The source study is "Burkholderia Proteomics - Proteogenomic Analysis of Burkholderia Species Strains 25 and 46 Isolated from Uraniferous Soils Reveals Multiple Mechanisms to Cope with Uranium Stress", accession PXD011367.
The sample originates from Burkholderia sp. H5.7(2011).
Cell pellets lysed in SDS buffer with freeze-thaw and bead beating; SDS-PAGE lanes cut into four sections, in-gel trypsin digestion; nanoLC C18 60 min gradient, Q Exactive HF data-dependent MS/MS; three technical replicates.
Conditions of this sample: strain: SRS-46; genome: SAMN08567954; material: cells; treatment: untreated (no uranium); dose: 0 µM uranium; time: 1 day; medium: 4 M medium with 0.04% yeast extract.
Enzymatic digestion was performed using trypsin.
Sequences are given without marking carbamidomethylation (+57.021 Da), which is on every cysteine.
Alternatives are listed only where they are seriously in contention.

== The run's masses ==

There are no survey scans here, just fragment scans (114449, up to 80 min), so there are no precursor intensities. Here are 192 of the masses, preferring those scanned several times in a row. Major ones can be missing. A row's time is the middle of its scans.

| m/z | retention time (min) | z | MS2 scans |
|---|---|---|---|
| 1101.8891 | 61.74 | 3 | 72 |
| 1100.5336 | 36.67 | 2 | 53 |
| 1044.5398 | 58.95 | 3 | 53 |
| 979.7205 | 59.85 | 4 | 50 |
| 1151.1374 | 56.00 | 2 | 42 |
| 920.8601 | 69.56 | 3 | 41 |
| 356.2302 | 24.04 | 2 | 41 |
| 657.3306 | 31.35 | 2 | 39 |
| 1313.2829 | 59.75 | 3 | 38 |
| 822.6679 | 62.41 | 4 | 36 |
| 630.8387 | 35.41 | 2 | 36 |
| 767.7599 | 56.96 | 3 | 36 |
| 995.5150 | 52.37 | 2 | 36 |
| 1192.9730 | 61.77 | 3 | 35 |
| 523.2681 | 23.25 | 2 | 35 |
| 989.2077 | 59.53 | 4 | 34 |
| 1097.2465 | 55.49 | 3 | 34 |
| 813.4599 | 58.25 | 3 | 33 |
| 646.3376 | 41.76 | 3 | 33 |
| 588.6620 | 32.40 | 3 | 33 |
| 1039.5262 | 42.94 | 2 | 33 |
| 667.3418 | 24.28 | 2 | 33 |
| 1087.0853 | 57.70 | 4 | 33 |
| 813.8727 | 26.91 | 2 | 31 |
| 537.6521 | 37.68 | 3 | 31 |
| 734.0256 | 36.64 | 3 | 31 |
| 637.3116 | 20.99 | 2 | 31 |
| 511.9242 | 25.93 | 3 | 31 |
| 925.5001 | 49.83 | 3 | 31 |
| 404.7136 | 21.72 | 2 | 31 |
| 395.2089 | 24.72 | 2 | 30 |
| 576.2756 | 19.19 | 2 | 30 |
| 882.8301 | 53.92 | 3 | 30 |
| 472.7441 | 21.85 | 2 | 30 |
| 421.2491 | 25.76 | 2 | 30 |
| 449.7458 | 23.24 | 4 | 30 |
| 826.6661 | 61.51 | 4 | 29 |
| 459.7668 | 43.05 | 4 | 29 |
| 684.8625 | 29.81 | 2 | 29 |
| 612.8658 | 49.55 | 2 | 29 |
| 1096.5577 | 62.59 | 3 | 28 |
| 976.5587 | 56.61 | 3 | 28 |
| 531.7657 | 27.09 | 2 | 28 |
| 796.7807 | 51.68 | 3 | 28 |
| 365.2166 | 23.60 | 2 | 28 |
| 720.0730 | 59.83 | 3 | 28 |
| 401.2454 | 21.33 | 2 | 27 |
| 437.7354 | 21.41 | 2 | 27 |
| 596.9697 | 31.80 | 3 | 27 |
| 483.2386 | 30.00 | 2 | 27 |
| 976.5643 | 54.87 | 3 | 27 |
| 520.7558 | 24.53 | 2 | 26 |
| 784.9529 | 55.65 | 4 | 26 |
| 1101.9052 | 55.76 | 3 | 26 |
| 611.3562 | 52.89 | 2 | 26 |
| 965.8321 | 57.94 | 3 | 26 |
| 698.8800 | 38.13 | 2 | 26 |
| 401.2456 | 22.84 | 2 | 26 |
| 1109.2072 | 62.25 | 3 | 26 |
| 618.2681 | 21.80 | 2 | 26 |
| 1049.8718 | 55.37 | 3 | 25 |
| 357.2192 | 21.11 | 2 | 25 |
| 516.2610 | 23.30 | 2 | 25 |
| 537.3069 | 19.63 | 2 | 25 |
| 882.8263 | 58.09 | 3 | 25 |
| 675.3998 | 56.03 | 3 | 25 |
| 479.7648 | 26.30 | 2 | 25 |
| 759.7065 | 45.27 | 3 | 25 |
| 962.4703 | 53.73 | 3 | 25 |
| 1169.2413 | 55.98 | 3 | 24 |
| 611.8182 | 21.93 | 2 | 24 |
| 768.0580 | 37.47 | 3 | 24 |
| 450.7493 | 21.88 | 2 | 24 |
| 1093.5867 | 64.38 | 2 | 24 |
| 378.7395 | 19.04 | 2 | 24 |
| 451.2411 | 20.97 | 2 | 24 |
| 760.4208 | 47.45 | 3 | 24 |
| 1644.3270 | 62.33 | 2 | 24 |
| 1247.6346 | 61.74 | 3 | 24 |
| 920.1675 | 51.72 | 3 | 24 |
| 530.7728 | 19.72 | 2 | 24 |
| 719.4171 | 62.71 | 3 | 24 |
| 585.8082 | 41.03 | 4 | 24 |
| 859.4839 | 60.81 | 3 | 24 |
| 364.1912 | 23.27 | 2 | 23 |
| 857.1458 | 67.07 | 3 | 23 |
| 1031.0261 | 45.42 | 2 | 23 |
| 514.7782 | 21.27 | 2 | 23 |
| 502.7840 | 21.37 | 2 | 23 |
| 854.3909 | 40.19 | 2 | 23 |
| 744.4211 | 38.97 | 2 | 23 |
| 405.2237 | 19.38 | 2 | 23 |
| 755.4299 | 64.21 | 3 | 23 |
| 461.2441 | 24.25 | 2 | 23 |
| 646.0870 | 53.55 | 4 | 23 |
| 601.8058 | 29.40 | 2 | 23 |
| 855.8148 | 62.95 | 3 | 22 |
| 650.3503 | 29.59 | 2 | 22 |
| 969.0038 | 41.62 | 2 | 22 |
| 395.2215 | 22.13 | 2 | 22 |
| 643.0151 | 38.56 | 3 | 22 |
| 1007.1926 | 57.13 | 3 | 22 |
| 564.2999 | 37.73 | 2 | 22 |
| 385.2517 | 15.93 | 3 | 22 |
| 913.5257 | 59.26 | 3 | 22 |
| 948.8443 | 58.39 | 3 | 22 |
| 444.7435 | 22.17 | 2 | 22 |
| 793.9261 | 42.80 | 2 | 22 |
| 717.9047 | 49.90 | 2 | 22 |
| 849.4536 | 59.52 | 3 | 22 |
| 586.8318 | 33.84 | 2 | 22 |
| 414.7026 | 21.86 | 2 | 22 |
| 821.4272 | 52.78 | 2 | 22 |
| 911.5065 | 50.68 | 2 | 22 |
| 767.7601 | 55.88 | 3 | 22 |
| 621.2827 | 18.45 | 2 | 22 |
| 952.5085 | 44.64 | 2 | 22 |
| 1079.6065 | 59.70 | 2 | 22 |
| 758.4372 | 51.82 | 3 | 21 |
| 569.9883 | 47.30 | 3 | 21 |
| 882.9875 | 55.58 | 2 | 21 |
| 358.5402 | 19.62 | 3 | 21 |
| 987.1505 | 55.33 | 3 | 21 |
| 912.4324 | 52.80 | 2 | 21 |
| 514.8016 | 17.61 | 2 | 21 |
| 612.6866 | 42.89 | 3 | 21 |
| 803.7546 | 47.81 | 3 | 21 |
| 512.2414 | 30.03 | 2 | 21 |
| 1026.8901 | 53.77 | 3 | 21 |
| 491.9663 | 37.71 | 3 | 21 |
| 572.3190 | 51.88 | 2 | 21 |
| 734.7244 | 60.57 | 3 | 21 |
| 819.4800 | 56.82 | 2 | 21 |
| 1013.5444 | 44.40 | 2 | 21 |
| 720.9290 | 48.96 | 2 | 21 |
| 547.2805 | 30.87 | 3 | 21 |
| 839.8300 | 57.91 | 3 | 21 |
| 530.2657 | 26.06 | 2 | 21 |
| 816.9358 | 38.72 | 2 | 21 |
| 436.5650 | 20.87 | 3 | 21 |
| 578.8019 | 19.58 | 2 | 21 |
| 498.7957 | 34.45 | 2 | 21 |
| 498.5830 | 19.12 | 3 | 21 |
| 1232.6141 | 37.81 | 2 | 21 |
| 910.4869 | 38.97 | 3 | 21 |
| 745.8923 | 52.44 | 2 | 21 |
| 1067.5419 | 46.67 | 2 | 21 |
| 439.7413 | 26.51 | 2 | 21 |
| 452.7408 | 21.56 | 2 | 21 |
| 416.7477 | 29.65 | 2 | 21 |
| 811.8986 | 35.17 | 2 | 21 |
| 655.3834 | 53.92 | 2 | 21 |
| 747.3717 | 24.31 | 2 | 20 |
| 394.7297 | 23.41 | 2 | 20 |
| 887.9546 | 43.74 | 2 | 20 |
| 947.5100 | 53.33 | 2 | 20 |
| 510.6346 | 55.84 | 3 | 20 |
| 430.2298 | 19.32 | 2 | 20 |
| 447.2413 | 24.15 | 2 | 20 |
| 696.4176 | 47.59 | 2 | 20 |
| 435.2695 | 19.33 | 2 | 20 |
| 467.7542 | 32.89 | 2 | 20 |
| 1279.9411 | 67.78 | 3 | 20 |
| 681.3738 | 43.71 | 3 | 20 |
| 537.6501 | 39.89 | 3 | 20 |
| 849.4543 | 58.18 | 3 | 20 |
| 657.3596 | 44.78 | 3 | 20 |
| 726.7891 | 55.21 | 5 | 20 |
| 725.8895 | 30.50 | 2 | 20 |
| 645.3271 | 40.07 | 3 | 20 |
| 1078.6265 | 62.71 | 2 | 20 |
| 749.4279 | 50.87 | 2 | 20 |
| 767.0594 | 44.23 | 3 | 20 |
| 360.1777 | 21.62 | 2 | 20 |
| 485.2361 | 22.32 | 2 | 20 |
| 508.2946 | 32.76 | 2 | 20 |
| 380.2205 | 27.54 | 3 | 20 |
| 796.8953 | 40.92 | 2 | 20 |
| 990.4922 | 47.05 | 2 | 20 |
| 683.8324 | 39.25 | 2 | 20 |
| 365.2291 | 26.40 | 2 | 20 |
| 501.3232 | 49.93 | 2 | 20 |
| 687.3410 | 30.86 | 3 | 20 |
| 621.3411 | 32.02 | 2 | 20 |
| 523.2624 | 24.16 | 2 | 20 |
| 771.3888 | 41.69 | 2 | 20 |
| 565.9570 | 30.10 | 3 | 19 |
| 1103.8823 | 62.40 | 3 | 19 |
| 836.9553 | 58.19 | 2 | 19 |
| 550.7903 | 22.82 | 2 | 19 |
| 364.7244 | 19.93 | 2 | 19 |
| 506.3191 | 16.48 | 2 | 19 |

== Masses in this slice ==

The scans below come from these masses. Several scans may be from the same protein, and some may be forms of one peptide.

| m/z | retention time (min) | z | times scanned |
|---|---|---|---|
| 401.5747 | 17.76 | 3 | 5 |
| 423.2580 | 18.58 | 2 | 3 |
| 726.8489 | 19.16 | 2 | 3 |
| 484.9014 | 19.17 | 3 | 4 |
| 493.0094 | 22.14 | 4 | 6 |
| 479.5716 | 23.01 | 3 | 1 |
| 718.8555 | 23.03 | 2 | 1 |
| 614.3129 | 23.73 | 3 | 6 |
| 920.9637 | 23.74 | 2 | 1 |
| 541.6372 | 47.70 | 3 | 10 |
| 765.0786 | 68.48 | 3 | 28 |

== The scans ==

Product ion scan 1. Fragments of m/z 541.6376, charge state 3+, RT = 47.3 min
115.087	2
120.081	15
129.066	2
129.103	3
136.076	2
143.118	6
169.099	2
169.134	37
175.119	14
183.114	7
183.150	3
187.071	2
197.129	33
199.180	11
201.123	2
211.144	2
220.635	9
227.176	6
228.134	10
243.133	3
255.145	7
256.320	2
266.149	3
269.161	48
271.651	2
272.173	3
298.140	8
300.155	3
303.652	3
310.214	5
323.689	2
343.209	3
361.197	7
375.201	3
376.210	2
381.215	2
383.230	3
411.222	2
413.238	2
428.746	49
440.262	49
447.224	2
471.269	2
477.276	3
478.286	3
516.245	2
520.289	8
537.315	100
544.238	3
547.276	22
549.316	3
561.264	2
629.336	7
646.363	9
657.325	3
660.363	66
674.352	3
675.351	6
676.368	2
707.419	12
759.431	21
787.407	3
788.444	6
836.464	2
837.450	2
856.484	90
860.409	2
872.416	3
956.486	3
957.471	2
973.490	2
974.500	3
Likeliest peptide: LLGEFNLEGIPPAPR
Match confidence: 99%
Annotated peaks:
120.081 → immonium F
175.119 → y1
199.180 → a2
220.635 → y4²⁺
227.176 → b2
255.145 → y2-NH3
266.149 → internal-PPA
269.161 → y5²⁺
272.173 → y2
300.155 → internal-LGE
343.209 → y3
375.201 → internal-FNL
413.238 → b4
440.262 → y4
447.224 → internal-LGEF
520.289 → y5-NH3
537.315 → y5
657.325 → b6-NH3
674.352 → b6
707.419 → y7
836.464 → y8

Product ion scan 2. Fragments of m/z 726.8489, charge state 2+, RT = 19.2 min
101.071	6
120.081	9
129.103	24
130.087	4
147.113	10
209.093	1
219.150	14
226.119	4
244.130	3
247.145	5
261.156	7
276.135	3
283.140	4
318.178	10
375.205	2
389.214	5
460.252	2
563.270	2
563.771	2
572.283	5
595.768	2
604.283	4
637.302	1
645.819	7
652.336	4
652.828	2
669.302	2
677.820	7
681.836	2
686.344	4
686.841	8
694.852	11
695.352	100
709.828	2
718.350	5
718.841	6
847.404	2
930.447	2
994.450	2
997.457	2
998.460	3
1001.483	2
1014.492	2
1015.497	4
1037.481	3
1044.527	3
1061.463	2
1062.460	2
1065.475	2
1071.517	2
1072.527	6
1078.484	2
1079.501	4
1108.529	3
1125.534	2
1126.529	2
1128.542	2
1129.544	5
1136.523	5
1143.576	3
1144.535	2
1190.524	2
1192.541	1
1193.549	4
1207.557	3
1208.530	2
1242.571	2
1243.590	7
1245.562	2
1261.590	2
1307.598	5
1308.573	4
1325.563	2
Likeliest peptide: VFQGEREM(ox)AAGNK
Match confidence: 99%
Annotated peaks:
101.071 → immonium Q
120.081 → immonium F
129.103 → y1-H2O
130.087 → y1-NH3
147.113 → y1
219.150 → a2
244.130 → y2-NH3
247.145 → b2
261.156 → y2
318.178 → y3
375.205 → b3
389.214 → y4
460.252 → y5
694.852 → parent-CH4SO²⁺
1014.492 → y10-CH4SO
1061.463 → y10-NH3
1071.517 → b10-CH4SO
1128.542 → b11-CH4SO
1192.541 → b11

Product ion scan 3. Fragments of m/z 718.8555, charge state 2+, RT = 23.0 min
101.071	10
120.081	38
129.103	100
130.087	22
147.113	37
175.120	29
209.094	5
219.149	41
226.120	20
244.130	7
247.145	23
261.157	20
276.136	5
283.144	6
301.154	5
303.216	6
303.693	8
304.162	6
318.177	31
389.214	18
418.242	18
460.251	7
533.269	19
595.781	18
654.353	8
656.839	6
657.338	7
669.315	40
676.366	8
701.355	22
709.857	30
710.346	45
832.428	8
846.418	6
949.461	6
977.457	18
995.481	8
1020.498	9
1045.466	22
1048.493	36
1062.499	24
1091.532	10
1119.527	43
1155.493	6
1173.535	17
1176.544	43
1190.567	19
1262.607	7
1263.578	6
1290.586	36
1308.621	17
Compared with scan 2, the neutral mass is about 15.99 Da lighter. Recurring here: that scan's b2, y1, y2, y3, y4 and y5. Shifted by that mass: that scan's b11 to 1176.544.
Likeliest peptide: VFQGEREMAAGNK
Match confidence: 99%
Annotated peaks:
101.071 → immonium Q
120.081 → immonium F
129.103 → y1-H2O
130.087 → y1-NH3
147.113 → y1
219.149 → a2
244.130 → y2-NH3
247.145 → b2
261.157 → y2
276.136 → internal-FQ
301.154 → y3-NH3
318.177 → y3
389.214 → y4
460.251 → y5
595.781 → y11²⁺
669.315 → y12²⁺
709.857 → parent-H2O²⁺
710.346 → parent-NH3²⁺
846.418 → b7
949.461 → a8
977.457 → b8
1020.498 → a9
1045.466 → y10-NH3
1048.493 → b9
1062.499 → y10
1091.532 → a10
1119.527 → b10
1173.535 → y11-NH3
1176.544 → b11
1190.567 → y11
1290.586 → b12

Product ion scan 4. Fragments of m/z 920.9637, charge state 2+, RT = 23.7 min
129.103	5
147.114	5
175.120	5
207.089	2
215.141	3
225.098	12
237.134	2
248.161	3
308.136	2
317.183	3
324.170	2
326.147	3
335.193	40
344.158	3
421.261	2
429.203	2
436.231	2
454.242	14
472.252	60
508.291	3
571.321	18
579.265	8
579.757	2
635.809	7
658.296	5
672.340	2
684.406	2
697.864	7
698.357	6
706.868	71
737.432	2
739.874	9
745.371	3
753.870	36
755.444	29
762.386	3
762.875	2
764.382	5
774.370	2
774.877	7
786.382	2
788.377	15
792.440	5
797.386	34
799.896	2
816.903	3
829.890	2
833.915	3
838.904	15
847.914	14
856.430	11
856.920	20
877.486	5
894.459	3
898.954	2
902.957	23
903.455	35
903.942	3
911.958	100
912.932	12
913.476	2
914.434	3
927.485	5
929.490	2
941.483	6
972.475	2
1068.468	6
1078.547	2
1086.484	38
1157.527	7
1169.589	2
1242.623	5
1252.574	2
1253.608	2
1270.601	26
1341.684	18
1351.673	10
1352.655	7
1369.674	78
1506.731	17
Likeliest peptide: ELADSRNQGDALVHSTK
Match confidence: 99%
Annotated peaks:
129.103 → y1-H2O
147.114 → y1
207.089 → internal-HS-H2O
215.141 → a2
225.098 → internal-HS
237.134 → internal-VH
248.161 → y2
308.136 → internal-HST-H2O
317.183 → y3-H2O
324.170 → internal-VHS
326.147 → internal-HST
335.193 → y3
429.203 → b4
454.242 → y4-H2O
472.252 → y4
571.321 → y5
579.265 → b11²⁺
635.809 → b12²⁺
672.340 → b6
684.406 → y6
697.864 → y13-H2O²⁺
698.357 → y13-NH3²⁺
706.868 → y13²⁺
737.432 → y7-H2O
753.870 → b14²⁺
755.444 → y7
764.382 → y14²⁺
786.382 → b7
788.377 → b15-H2O²⁺
797.386 → b15²⁺
799.896 → y15²⁺
838.904 → b16-H2O²⁺
847.914 → b16²⁺
911.958 → parent-H2O²⁺
914.434 → b8
927.485 → y9
1068.468 → b10-H2O
1086.484 → b10
1157.527 → b11
1169.589 → y11
1270.601 → b12
1341.684 → a13
1351.673 → b13-H2O
1352.655 → b13-NH3
1369.674 → b13
1506.731 → b14

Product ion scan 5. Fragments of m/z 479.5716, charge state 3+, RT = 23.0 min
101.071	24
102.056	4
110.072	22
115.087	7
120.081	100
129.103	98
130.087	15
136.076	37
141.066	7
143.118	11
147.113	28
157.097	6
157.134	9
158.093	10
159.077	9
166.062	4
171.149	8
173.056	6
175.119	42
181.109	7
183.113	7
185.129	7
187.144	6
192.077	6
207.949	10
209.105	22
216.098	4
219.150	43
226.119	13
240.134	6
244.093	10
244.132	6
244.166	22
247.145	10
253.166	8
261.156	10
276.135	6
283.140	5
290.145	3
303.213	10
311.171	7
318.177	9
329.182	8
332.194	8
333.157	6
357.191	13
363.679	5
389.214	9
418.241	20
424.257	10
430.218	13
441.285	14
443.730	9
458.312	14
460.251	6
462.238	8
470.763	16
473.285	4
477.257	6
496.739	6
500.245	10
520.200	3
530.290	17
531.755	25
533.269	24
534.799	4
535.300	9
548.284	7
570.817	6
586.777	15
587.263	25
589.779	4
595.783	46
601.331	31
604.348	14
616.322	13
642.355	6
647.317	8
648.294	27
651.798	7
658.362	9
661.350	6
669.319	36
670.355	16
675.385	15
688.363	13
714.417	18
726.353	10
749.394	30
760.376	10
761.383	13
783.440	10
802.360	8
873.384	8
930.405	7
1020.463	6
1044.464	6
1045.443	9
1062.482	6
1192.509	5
Same neutral mass as scan 3, at another charge and at about the same time. Shared peaks include scan 3's b2, y1, y2, y3, y4, y5, y11²⁺ and y12²⁺.
Likeliest peptide: VFQGEREMAAGNK
Match confidence: 99%
Annotated peaks:
101.071 → immonium Q
102.056 → immonium E
120.081 → immonium F
129.103 → y1-H2O
130.087 → y1-NH3
147.113 → y1
219.150 → a2
244.132 → y2-NH3
247.145 → b2
261.156 → y2
318.177 → y3
333.157 → internal-FQG
357.191 → b3-H2O
389.214 → y4
460.251 → y5
531.755 → y10²⁺
586.777 → y11-H2O²⁺
595.783 → y11²⁺
669.319 → y12²⁺

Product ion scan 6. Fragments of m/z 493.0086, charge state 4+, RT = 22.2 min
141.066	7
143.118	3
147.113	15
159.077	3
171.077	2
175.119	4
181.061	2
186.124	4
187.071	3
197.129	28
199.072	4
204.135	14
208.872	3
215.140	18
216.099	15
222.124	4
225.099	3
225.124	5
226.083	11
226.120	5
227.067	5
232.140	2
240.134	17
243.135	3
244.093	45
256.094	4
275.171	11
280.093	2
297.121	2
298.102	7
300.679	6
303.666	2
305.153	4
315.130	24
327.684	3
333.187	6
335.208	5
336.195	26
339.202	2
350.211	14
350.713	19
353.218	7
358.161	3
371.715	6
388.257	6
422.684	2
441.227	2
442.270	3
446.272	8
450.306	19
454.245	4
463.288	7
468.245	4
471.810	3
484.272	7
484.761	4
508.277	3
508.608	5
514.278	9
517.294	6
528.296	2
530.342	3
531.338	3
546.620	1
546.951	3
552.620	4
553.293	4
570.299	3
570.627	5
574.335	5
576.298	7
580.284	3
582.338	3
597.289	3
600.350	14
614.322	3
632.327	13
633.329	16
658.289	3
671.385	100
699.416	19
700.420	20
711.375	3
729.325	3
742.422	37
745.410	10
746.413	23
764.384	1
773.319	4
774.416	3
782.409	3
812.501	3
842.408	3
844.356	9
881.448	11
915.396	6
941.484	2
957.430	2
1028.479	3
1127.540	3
Relative to scan 4, this peptide measures about 128.09 Da heavier. Shared peaks include that scan's y1. Moved by the same mass: scan 4's y3 to 463.288 (y4 here), y4 to 600.350 (y5 here), y5 to 699.416 (y6 here), y6 to 812.501 (y7 here).
Likeliest peptide: ELADSRNQGDALVHSTKK
Match confidence: 99%
Annotated peaks:
147.113 → y1
215.140 → a2
225.124 → b2-H2O
243.135 → b2
300.679 → y5²⁺
350.211 → y6²⁺
442.270 → y8²⁺
463.288 → y4
514.278 → y14³⁺
528.296 → y10²⁺
552.620 → y15³⁺
576.298 → y16³⁺
582.338 → y5-H2O
600.350 → y5
699.416 → y6
812.501 → y7
Probable co-eluting peptide: NEAPQITGR (2+), giving y1 175.119, y2 232.140, b2 244.093, b3 315.130, y3 333.187, y4 446.272, y5 574.335, y6 671.385, y7 742.422

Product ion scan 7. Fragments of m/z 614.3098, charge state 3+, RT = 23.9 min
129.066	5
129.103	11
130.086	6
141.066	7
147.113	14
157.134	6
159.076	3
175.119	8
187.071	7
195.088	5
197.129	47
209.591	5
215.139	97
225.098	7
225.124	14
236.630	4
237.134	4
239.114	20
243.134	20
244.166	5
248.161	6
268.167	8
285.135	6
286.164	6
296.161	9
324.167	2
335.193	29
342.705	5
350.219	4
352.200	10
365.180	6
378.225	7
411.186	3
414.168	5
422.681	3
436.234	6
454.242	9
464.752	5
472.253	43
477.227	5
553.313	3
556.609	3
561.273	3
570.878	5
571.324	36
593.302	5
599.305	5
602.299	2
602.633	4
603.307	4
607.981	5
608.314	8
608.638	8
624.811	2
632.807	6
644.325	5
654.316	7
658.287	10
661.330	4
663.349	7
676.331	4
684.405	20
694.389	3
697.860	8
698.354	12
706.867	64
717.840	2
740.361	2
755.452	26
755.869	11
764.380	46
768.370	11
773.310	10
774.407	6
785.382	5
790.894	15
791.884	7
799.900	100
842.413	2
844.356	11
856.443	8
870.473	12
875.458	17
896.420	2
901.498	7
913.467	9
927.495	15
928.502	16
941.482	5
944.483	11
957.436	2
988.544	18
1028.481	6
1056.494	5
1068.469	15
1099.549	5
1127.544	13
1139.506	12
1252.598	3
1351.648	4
Same neutral mass as scan 4, in a different charge state and at about the same time. Recurring here: scan 4's y3, y4, y5, y6, y9, y13²⁺, y14²⁺ and y15²⁺.
Likeliest peptide: ELADSRNQGDALVHSTK
Match confidence: 99%
Annotated peaks:
129.103 → y1-H2O
130.086 → y1-NH3
147.113 → y1
159.076 → internal-AD-CO
187.071 → internal-AD
215.139 → a2
225.098 → internal-HS
225.124 → b2-H2O
236.630 → y4²⁺
237.134 → internal-VH
243.134 → b2
248.161 → y2
286.164 → y5²⁺
296.161 → b3-H2O
324.167 → internal-VHS
335.193 → y3
342.705 → y6²⁺
350.219 → internal-LVH
378.225 → y7²⁺
411.186 → b4-H2O
454.242 → y4-H2O
472.253 → y4
477.227 → b9-H2O²⁺
553.313 → y5-H2O
571.324 → y5
608.638 → parent-NH3³⁺
654.316 → b6-H2O
663.349 → y12²⁺
676.331 → b13-H2O²⁺
684.405 → y6
697.860 → y13-H2O²⁺
698.354 → y13-NH3²⁺
706.867 → y13²⁺
755.869 → y14-NH3²⁺
764.380 → y14²⁺
768.370 → b7-H2O
790.894 → y15-H2O²⁺
799.900 → y15²⁺
856.443 → y16²⁺
870.473 → y8
896.420 → b8-H2O
927.495 → y9
928.502 → y9 13C
1068.469 → b10-H2O
1139.506 → b11-H2O
1252.598 → b12-H2O

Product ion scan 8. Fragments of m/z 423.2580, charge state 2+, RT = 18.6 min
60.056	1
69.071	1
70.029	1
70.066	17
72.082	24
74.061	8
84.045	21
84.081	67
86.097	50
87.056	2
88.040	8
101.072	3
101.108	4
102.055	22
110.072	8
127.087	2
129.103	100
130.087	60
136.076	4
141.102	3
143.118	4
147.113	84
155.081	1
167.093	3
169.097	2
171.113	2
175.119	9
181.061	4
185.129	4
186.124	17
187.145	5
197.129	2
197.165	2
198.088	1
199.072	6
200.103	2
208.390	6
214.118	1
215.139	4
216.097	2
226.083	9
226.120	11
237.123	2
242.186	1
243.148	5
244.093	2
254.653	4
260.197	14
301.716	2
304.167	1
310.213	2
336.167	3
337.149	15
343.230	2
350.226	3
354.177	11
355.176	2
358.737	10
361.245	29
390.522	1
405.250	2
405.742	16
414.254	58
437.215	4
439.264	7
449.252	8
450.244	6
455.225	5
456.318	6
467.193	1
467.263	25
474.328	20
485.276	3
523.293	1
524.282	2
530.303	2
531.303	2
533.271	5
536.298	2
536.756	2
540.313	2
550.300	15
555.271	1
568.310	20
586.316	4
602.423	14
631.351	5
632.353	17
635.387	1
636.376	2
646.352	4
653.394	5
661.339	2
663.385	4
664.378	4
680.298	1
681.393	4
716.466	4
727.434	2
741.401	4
Likeliest peptide: ENKITIK
Match confidence: 99%
Annotated peaks:
74.061 → immonium T
84.045 → immonium E-H2O
84.081 → immonium K-NH3
86.097 → immonium L/I
87.056 → immonium N
101.108 → immonium K
102.055 → a1
129.103 → y1-H2O
130.087 → y1-NH3
147.113 → y1
187.145 → internal-IT-CO
197.129 → internal-IT-H2O
215.139 → internal-IT
216.097 → a2
226.083 → b2-H2O
242.186 → y2-H2O
244.093 → b2
260.197 → y2
301.716 → y5²⁺
343.230 → y3-H2O
350.226 → y6-NH3²⁺
354.177 → b3-H2O
358.737 → y6²⁺
361.245 → y3
414.254 → parent-H2O²⁺
456.318 → y4-H2O
467.263 → b4-H2O
474.328 → y4
485.276 → b4
568.310 → b5-H2O
586.316 → b5
602.423 → y5
681.393 → b6-H2O
716.466 → y6

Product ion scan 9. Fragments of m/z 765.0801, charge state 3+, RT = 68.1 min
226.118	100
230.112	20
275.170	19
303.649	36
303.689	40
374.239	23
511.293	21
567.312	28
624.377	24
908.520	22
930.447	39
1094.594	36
Likeliest peptide: GVPQIEVTFDIDANGILHVGAK
Match confidence: 90%
Annotated peaks:
275.170 → y3
374.239 → y4
511.293 → y5
567.312 → internal-PQIEV
624.377 → y6
908.520 → y9
1094.594 → y11

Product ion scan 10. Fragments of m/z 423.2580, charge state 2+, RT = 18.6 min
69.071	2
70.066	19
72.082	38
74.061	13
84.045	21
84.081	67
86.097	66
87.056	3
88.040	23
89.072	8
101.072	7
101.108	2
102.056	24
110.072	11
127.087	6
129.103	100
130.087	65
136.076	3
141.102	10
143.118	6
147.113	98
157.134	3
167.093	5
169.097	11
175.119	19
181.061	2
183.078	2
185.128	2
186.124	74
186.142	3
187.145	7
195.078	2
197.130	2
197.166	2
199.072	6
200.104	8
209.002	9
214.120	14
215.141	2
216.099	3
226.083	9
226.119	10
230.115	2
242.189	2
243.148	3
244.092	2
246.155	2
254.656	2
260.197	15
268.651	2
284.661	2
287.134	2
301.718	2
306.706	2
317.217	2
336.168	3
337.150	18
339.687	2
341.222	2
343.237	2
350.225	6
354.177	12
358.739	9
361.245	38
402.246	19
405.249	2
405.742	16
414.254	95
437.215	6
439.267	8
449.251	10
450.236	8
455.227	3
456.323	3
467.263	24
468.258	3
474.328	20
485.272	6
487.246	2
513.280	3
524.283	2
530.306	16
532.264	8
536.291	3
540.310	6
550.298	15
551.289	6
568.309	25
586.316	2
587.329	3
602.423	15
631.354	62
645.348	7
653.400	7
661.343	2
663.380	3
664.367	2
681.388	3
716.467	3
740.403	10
The same precursor as scan 8 and at about the same time. Shared peaks include scan 8's y1, y2, y3, y4, y5, y5²⁺, y6 and y6²⁺.
Likeliest peptide: ENKITIK
Match confidence: 99%
Annotated peaks:
74.061 → immonium T
84.045 → immonium E-H2O
84.081 → immonium K-NH3
86.097 → immonium L/I
87.056 → immonium N
101.108 → immonium K
102.056 → a1
129.103 → y1-H2O
130.087 → y1-NH3
147.113 → y1
187.145 → internal-IT-CO
197.130 → internal-IT-H2O
215.141 → internal-IT
216.099 → a2
226.083 → b2-H2O
242.189 → y2-H2O
244.092 → b2
260.197 → y2
284.661 → b5-H2O²⁺
301.718 → y5²⁺
343.237 → y3-H2O
350.225 → y6-NH3²⁺
354.177 → b3-H2O
358.739 → y6²⁺
361.245 → y3
414.254 → parent-H2O²⁺
456.323 → y4-H2O
467.263 → b4-H2O
474.328 → y4
485.272 → b4
568.309 → b5-H2O
586.316 → b5
602.423 → y5
681.388 → b6-H2O
716.467 → y6

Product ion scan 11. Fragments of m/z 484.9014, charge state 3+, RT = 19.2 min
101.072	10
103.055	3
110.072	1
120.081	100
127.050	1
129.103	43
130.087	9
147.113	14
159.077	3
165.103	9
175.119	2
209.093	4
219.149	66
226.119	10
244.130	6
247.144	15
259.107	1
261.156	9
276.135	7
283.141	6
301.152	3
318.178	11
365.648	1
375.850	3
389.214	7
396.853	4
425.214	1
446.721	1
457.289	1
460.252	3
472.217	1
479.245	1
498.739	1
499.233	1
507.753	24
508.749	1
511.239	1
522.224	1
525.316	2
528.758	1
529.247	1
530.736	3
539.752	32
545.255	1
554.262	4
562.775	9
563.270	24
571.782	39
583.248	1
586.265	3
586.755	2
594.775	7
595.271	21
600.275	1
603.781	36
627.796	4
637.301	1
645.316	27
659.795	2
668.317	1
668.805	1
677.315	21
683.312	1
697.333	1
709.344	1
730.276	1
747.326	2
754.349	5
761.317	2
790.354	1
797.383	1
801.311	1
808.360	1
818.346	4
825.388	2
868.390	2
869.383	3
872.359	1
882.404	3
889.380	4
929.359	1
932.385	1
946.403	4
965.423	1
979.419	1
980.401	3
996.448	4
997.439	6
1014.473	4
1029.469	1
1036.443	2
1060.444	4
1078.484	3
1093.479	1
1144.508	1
Same neutral mass as scan 2, at another charge and at about the same time. Shared peaks include that scan's b2, y1, y2, y3, y4 and y5.
Likeliest peptide: VFQGEREM(ox)AAGNK
Match confidence: 99%
Annotated peaks:
101.072 → immonium Q
120.081 → immonium F
129.103 → y1-H2O
130.087 → y1-NH3
147.113 → y1
219.149 → a2
244.130 → y2-NH3
247.144 → b2
261.156 → y2
276.135 → internal-FQ
301.152 → y3-NH3
318.178 → y3
389.214 → y4
446.721 → y8²⁺
460.252 → y5
472.217 → internal-GERE
479.245 → y9-CH4SO²⁺
507.753 → y10-CH4SO²⁺
511.239 → y9²⁺
539.752 → y10²⁺
571.782 → y11-CH4SO²⁺
594.775 → y11-H2O²⁺
595.271 → y11-NH3²⁺
603.781 → y11²⁺
645.316 → y12-CH4SO²⁺
668.805 → y12-NH3²⁺
677.315 → y12²⁺

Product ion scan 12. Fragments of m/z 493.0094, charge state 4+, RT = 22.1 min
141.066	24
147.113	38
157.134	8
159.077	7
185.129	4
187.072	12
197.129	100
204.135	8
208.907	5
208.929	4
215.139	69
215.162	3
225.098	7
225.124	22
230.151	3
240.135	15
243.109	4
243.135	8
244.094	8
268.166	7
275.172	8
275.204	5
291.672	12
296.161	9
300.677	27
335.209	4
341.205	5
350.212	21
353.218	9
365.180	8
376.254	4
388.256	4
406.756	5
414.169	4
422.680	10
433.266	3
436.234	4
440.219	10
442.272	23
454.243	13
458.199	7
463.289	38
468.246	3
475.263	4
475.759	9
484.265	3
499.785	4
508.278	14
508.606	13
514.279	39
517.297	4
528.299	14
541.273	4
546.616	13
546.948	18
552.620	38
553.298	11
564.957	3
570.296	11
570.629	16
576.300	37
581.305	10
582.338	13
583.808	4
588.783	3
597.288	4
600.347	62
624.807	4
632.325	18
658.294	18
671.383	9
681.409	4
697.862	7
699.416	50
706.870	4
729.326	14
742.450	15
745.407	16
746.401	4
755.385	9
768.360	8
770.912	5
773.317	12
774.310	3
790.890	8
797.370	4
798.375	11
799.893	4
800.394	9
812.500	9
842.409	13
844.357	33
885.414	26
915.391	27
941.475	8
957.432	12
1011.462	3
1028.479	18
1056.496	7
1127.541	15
The same precursor as scan 6 and at about the same time. Shared peaks include that scan's y6, y6²⁺, y7, y8²⁺, y10²⁺, y14³⁺, y15³⁺ and y16³⁺.
Likeliest peptide: ELADSRNQGDALVHSTKK
Match confidence: 99%
Annotated peaks:
147.113 → y1
157.134 → internal-LA-CO
159.077 → internal-AD-CO
185.129 → internal-LA
187.072 → internal-AD
215.139 → a2
225.098 → internal-HS
225.124 → b2-H2O
230.151 → internal-TK
243.109 → internal-NQ
243.135 → b2
244.094 → internal-GDA
291.672 → y5-H2O²⁺
296.161 → b3-H2O
300.677 → y5²⁺
341.205 → y6-H2O²⁺
350.212 → y6²⁺
376.254 → y3
406.756 → y7²⁺
433.266 → y8-H2O²⁺
442.272 → y8²⁺
454.243 → internal-HSTK
463.289 → y4
499.785 → y9²⁺
514.279 → y14³⁺
528.299 → y10²⁺
552.620 → y15³⁺
576.300 → y16³⁺
582.338 → y5-H2O
583.808 → y11-NH3²⁺
600.347 → y5
681.409 → y6-H2O
699.416 → y6
768.360 → b7-H2O
770.912 → y14²⁺
812.500 → y7

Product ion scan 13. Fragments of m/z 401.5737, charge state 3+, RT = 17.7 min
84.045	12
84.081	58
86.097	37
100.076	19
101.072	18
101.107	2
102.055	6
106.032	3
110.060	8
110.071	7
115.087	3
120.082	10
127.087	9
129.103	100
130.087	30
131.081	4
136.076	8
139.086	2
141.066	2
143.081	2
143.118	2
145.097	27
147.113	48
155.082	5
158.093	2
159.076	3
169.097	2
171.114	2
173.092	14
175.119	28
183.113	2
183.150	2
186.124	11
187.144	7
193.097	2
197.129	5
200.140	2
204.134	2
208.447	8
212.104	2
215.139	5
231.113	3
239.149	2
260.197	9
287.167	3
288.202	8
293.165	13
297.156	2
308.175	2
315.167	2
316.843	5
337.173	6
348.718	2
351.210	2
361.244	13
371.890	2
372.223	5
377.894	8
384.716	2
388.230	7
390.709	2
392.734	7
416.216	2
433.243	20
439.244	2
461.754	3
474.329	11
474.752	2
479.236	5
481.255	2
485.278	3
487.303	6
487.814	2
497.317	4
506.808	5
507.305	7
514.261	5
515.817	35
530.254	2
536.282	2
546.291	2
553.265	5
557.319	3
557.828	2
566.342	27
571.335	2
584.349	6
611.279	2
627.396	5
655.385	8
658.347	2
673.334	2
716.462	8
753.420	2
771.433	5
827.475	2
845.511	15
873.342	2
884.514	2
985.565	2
Compared with scan 8, the neutral mass is about 357.20 Da heavier. Shared peaks include that scan's y1, y2, y3, y4 and y6.
Likeliest peptide: ATGKENKITIK
Match confidence: 99%
Annotated peaks:
84.045 → immonium E-H2O
84.081 → immonium K-NH3
86.097 → immonium L/I
101.107 → immonium K
102.055 → immonium E
129.103 → y1-H2O
130.087 → y1-NH3
145.097 → a2
147.113 → y1
155.082 → b2-H2O
173.092 → b2
212.104 → b3-H2O
260.197 → y2
297.156 → internal-GKE-H2O
315.167 → internal-GKE
361.244 → y3
377.894 → y10³⁺
416.216 → internal-TGKE
474.329 → y4
487.303 → y8²⁺
506.808 → y9-H2O²⁺
507.305 → y9-NH3²⁺
515.817 → y9²⁺
557.828 → y10-NH3²⁺
566.342 → y10²⁺
716.462 → y6
845.511 → y7

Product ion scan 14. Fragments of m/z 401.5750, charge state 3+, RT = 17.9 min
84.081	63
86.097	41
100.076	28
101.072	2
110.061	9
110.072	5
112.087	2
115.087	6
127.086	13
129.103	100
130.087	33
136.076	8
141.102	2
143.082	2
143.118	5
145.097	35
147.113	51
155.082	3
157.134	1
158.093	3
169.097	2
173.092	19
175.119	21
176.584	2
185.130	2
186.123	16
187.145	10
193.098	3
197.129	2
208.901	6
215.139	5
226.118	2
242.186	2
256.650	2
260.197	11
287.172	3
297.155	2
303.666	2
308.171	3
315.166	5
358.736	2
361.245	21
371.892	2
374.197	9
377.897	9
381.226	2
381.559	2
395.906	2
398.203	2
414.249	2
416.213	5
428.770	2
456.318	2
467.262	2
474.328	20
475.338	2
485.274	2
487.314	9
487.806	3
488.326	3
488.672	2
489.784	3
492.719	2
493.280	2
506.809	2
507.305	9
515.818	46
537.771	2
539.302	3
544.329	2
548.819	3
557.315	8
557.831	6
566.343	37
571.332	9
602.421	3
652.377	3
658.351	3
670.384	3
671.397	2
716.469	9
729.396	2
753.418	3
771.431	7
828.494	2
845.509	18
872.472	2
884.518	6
The same precursor as scan 13 and at about the same time. Shared peaks include scan 13's y3, y4, y6, y7, y8²⁺, y9²⁺, y10²⁺ and y10³⁺.
Likeliest peptide: ATGKENKITIK
Match confidence: 99%
Annotated peaks:
84.081 → immonium K-NH3
86.097 → immonium L/I
129.103 → y1-H2O
130.087 → y1-NH3
145.097 → a2
147.113 → y1
155.082 → b2-H2O
173.092 → b2
186.123 → internal-GK
187.145 → internal-IT-CO
197.129 → internal-IT-H2O
215.139 → internal-IT
242.186 → y2-H2O
260.197 → y2
287.172 → internal-TGK
297.155 → internal-GKE-H2O
315.166 → internal-GKE
358.736 → y6²⁺
361.245 → y3
377.897 → y10³⁺
395.906 → parent-NH3³⁺
414.249 → y7-H2O²⁺
416.213 → internal-TGKE
456.318 → y4-H2O
474.328 → y4
485.274 → internal-ENKI
487.314 → y8²⁺
506.809 → y9-H2O²⁺
507.305 → y9-NH3²⁺
515.818 → y9²⁺
557.831 → y10-NH3²⁺
566.343 → y10²⁺
602.421 → y5
716.469 → y6
729.396 → b7
828.494 → y7-NH3
845.509 → y7

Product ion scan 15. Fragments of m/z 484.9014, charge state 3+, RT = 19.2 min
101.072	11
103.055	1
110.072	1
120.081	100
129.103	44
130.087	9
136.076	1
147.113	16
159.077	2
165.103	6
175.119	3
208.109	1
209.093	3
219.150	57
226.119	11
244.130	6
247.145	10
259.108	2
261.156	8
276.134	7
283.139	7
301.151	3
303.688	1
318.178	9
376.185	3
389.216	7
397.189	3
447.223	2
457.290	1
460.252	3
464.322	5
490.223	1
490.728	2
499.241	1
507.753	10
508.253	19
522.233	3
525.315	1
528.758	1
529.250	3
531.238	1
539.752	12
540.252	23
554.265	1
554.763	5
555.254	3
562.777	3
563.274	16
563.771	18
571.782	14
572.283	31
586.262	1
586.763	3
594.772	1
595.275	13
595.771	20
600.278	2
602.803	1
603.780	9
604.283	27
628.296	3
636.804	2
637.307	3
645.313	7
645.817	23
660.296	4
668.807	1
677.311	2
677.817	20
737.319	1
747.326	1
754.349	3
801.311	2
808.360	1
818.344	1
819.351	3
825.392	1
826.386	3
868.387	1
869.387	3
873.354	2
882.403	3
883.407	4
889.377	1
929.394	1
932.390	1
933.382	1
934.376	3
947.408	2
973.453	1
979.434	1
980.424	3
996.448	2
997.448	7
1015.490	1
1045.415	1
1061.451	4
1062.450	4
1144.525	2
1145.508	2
Same precursor as scan 11 and at about the same time. Shared peaks include that scan's y1, y2, y3, y4, y5, y10²⁺, y11²⁺ and y12²⁺.
Likeliest peptide: VFQGEREM(ox)AAGNK
Match confidence: 99%
Annotated peaks:
101.072 → immonium Q
120.081 → immonium F
129.103 → y1-H2O
130.087 → y1-NH3
147.113 → y1
219.150 → a2
244.130 → y2-NH3
247.145 → b2
261.156 → y2
301.151 → y3-NH3
318.178 → y3
389.216 → y4
460.252 → y5
507.753 → y10-CH4SO²⁺
531.238 → y10-NH3²⁺
539.752 → y10²⁺
571.782 → y11-CH4SO²⁺
594.772 → y11-H2O²⁺
603.780 → y11²⁺
645.313 → y12-CH4SO²⁺
668.807 → y12-NH3²⁺
677.311 → y12²⁺

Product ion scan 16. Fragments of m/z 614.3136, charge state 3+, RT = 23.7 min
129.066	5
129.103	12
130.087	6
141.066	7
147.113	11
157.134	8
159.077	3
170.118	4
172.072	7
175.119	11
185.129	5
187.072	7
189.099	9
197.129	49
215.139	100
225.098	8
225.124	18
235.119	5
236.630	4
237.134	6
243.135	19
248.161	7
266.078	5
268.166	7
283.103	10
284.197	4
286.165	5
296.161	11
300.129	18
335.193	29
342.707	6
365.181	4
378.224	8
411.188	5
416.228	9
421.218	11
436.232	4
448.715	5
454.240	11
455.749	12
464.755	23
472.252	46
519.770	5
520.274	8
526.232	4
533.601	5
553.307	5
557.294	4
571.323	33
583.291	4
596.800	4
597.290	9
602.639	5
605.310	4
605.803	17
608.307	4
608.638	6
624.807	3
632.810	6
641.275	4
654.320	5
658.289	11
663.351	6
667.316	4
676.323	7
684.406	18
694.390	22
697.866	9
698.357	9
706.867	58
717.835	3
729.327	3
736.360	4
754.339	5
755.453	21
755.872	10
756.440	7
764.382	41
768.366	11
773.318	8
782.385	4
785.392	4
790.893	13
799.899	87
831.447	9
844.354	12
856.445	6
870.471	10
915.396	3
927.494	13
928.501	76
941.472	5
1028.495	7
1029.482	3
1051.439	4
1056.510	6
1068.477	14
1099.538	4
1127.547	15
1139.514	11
Same neutral mass as scan 4, in a different charge state and at about the same time. Recurring here: that scan's y3, y4, y5, y6, y9, y13²⁺, y14²⁺ and y15²⁺.
Likeliest peptide: ELADSRNQGDALVHSTK
Match confidence: 99%
Annotated peaks:
129.103 → y1-H2O
130.087 → y1-NH3
147.113 → y1
157.134 → internal-LA-CO
159.077 → internal-AD-CO
185.129 → internal-LA
187.072 → internal-AD
215.139 → a2
225.098 → internal-HS
225.124 → b2-H2O
236.630 → y4²⁺
237.134 → internal-VH
243.135 → b2
248.161 → y2
284.197 → internal-ALV
286.165 → y5²⁺
296.161 → b3-H2O
300.129 → internal-NQG
335.193 → y3
342.707 → y6²⁺
378.224 → y7²⁺
411.188 → b4-H2O
448.715 → b8-H2O²⁺
454.240 → y4-H2O
472.252 → y4
519.770 → y10-NH3²⁺
533.601 → y15³⁺
553.307 → y5-H2O
571.323 → y5
608.307 → parent-H2O³⁺
608.638 → parent-NH3³⁺
654.320 → b6-H2O
663.351 → y12²⁺
684.406 → y6
697.866 → y13-H2O²⁺
698.357 → y13-NH3²⁺
706.867 → y13²⁺
755.872 → y14-NH3²⁺
764.382 → y14²⁺
768.366 → b7-H2O
790.893 → y15-H2O²⁺
799.899 → y15²⁺
856.445 → y16²⁺
870.471 → y8
927.494 → y9
1068.477 → b10-H2O
1139.514 → b11-H2O

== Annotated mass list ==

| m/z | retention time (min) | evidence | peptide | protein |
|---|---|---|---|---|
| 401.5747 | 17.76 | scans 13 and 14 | ATGKENKITIK | dnaK |
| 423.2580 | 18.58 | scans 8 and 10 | ENKITIK | dnaK |
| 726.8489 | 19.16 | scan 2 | VFQGEREM(ox)AAGNK | dnaK |
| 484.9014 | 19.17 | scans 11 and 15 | VFQGEREM(ox)AAGNK | dnaK |
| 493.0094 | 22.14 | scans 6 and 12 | ELADSRNQGDALVHSTKK | dnaK |
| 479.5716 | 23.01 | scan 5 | VFQGEREMAAGNK | dnaK |
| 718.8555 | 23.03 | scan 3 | VFQGEREMAAGNK | dnaK |
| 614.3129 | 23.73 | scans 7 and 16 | ELADSRNQGDALVHSTK | dnaK |
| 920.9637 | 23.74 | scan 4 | ELADSRNQGDALVHSTK | dnaK |
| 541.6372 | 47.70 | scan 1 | LLGEFNLEGIPPAPR | dnaK |
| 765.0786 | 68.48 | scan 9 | GVPQIEVTFDIDANGILHVGAK | dnaK |

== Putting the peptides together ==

- Scans 1, 2, 3, 4, 5, 6, 7, 8, 9, 10, 11, 12, 13, 14, 15 and 16: 7 peptides of Chaperone protein DnaK (dnaK, P42373, Burkholderia cepacia). These scans cover residues 441-490, 493-503 and 532-549 of its 650 residues.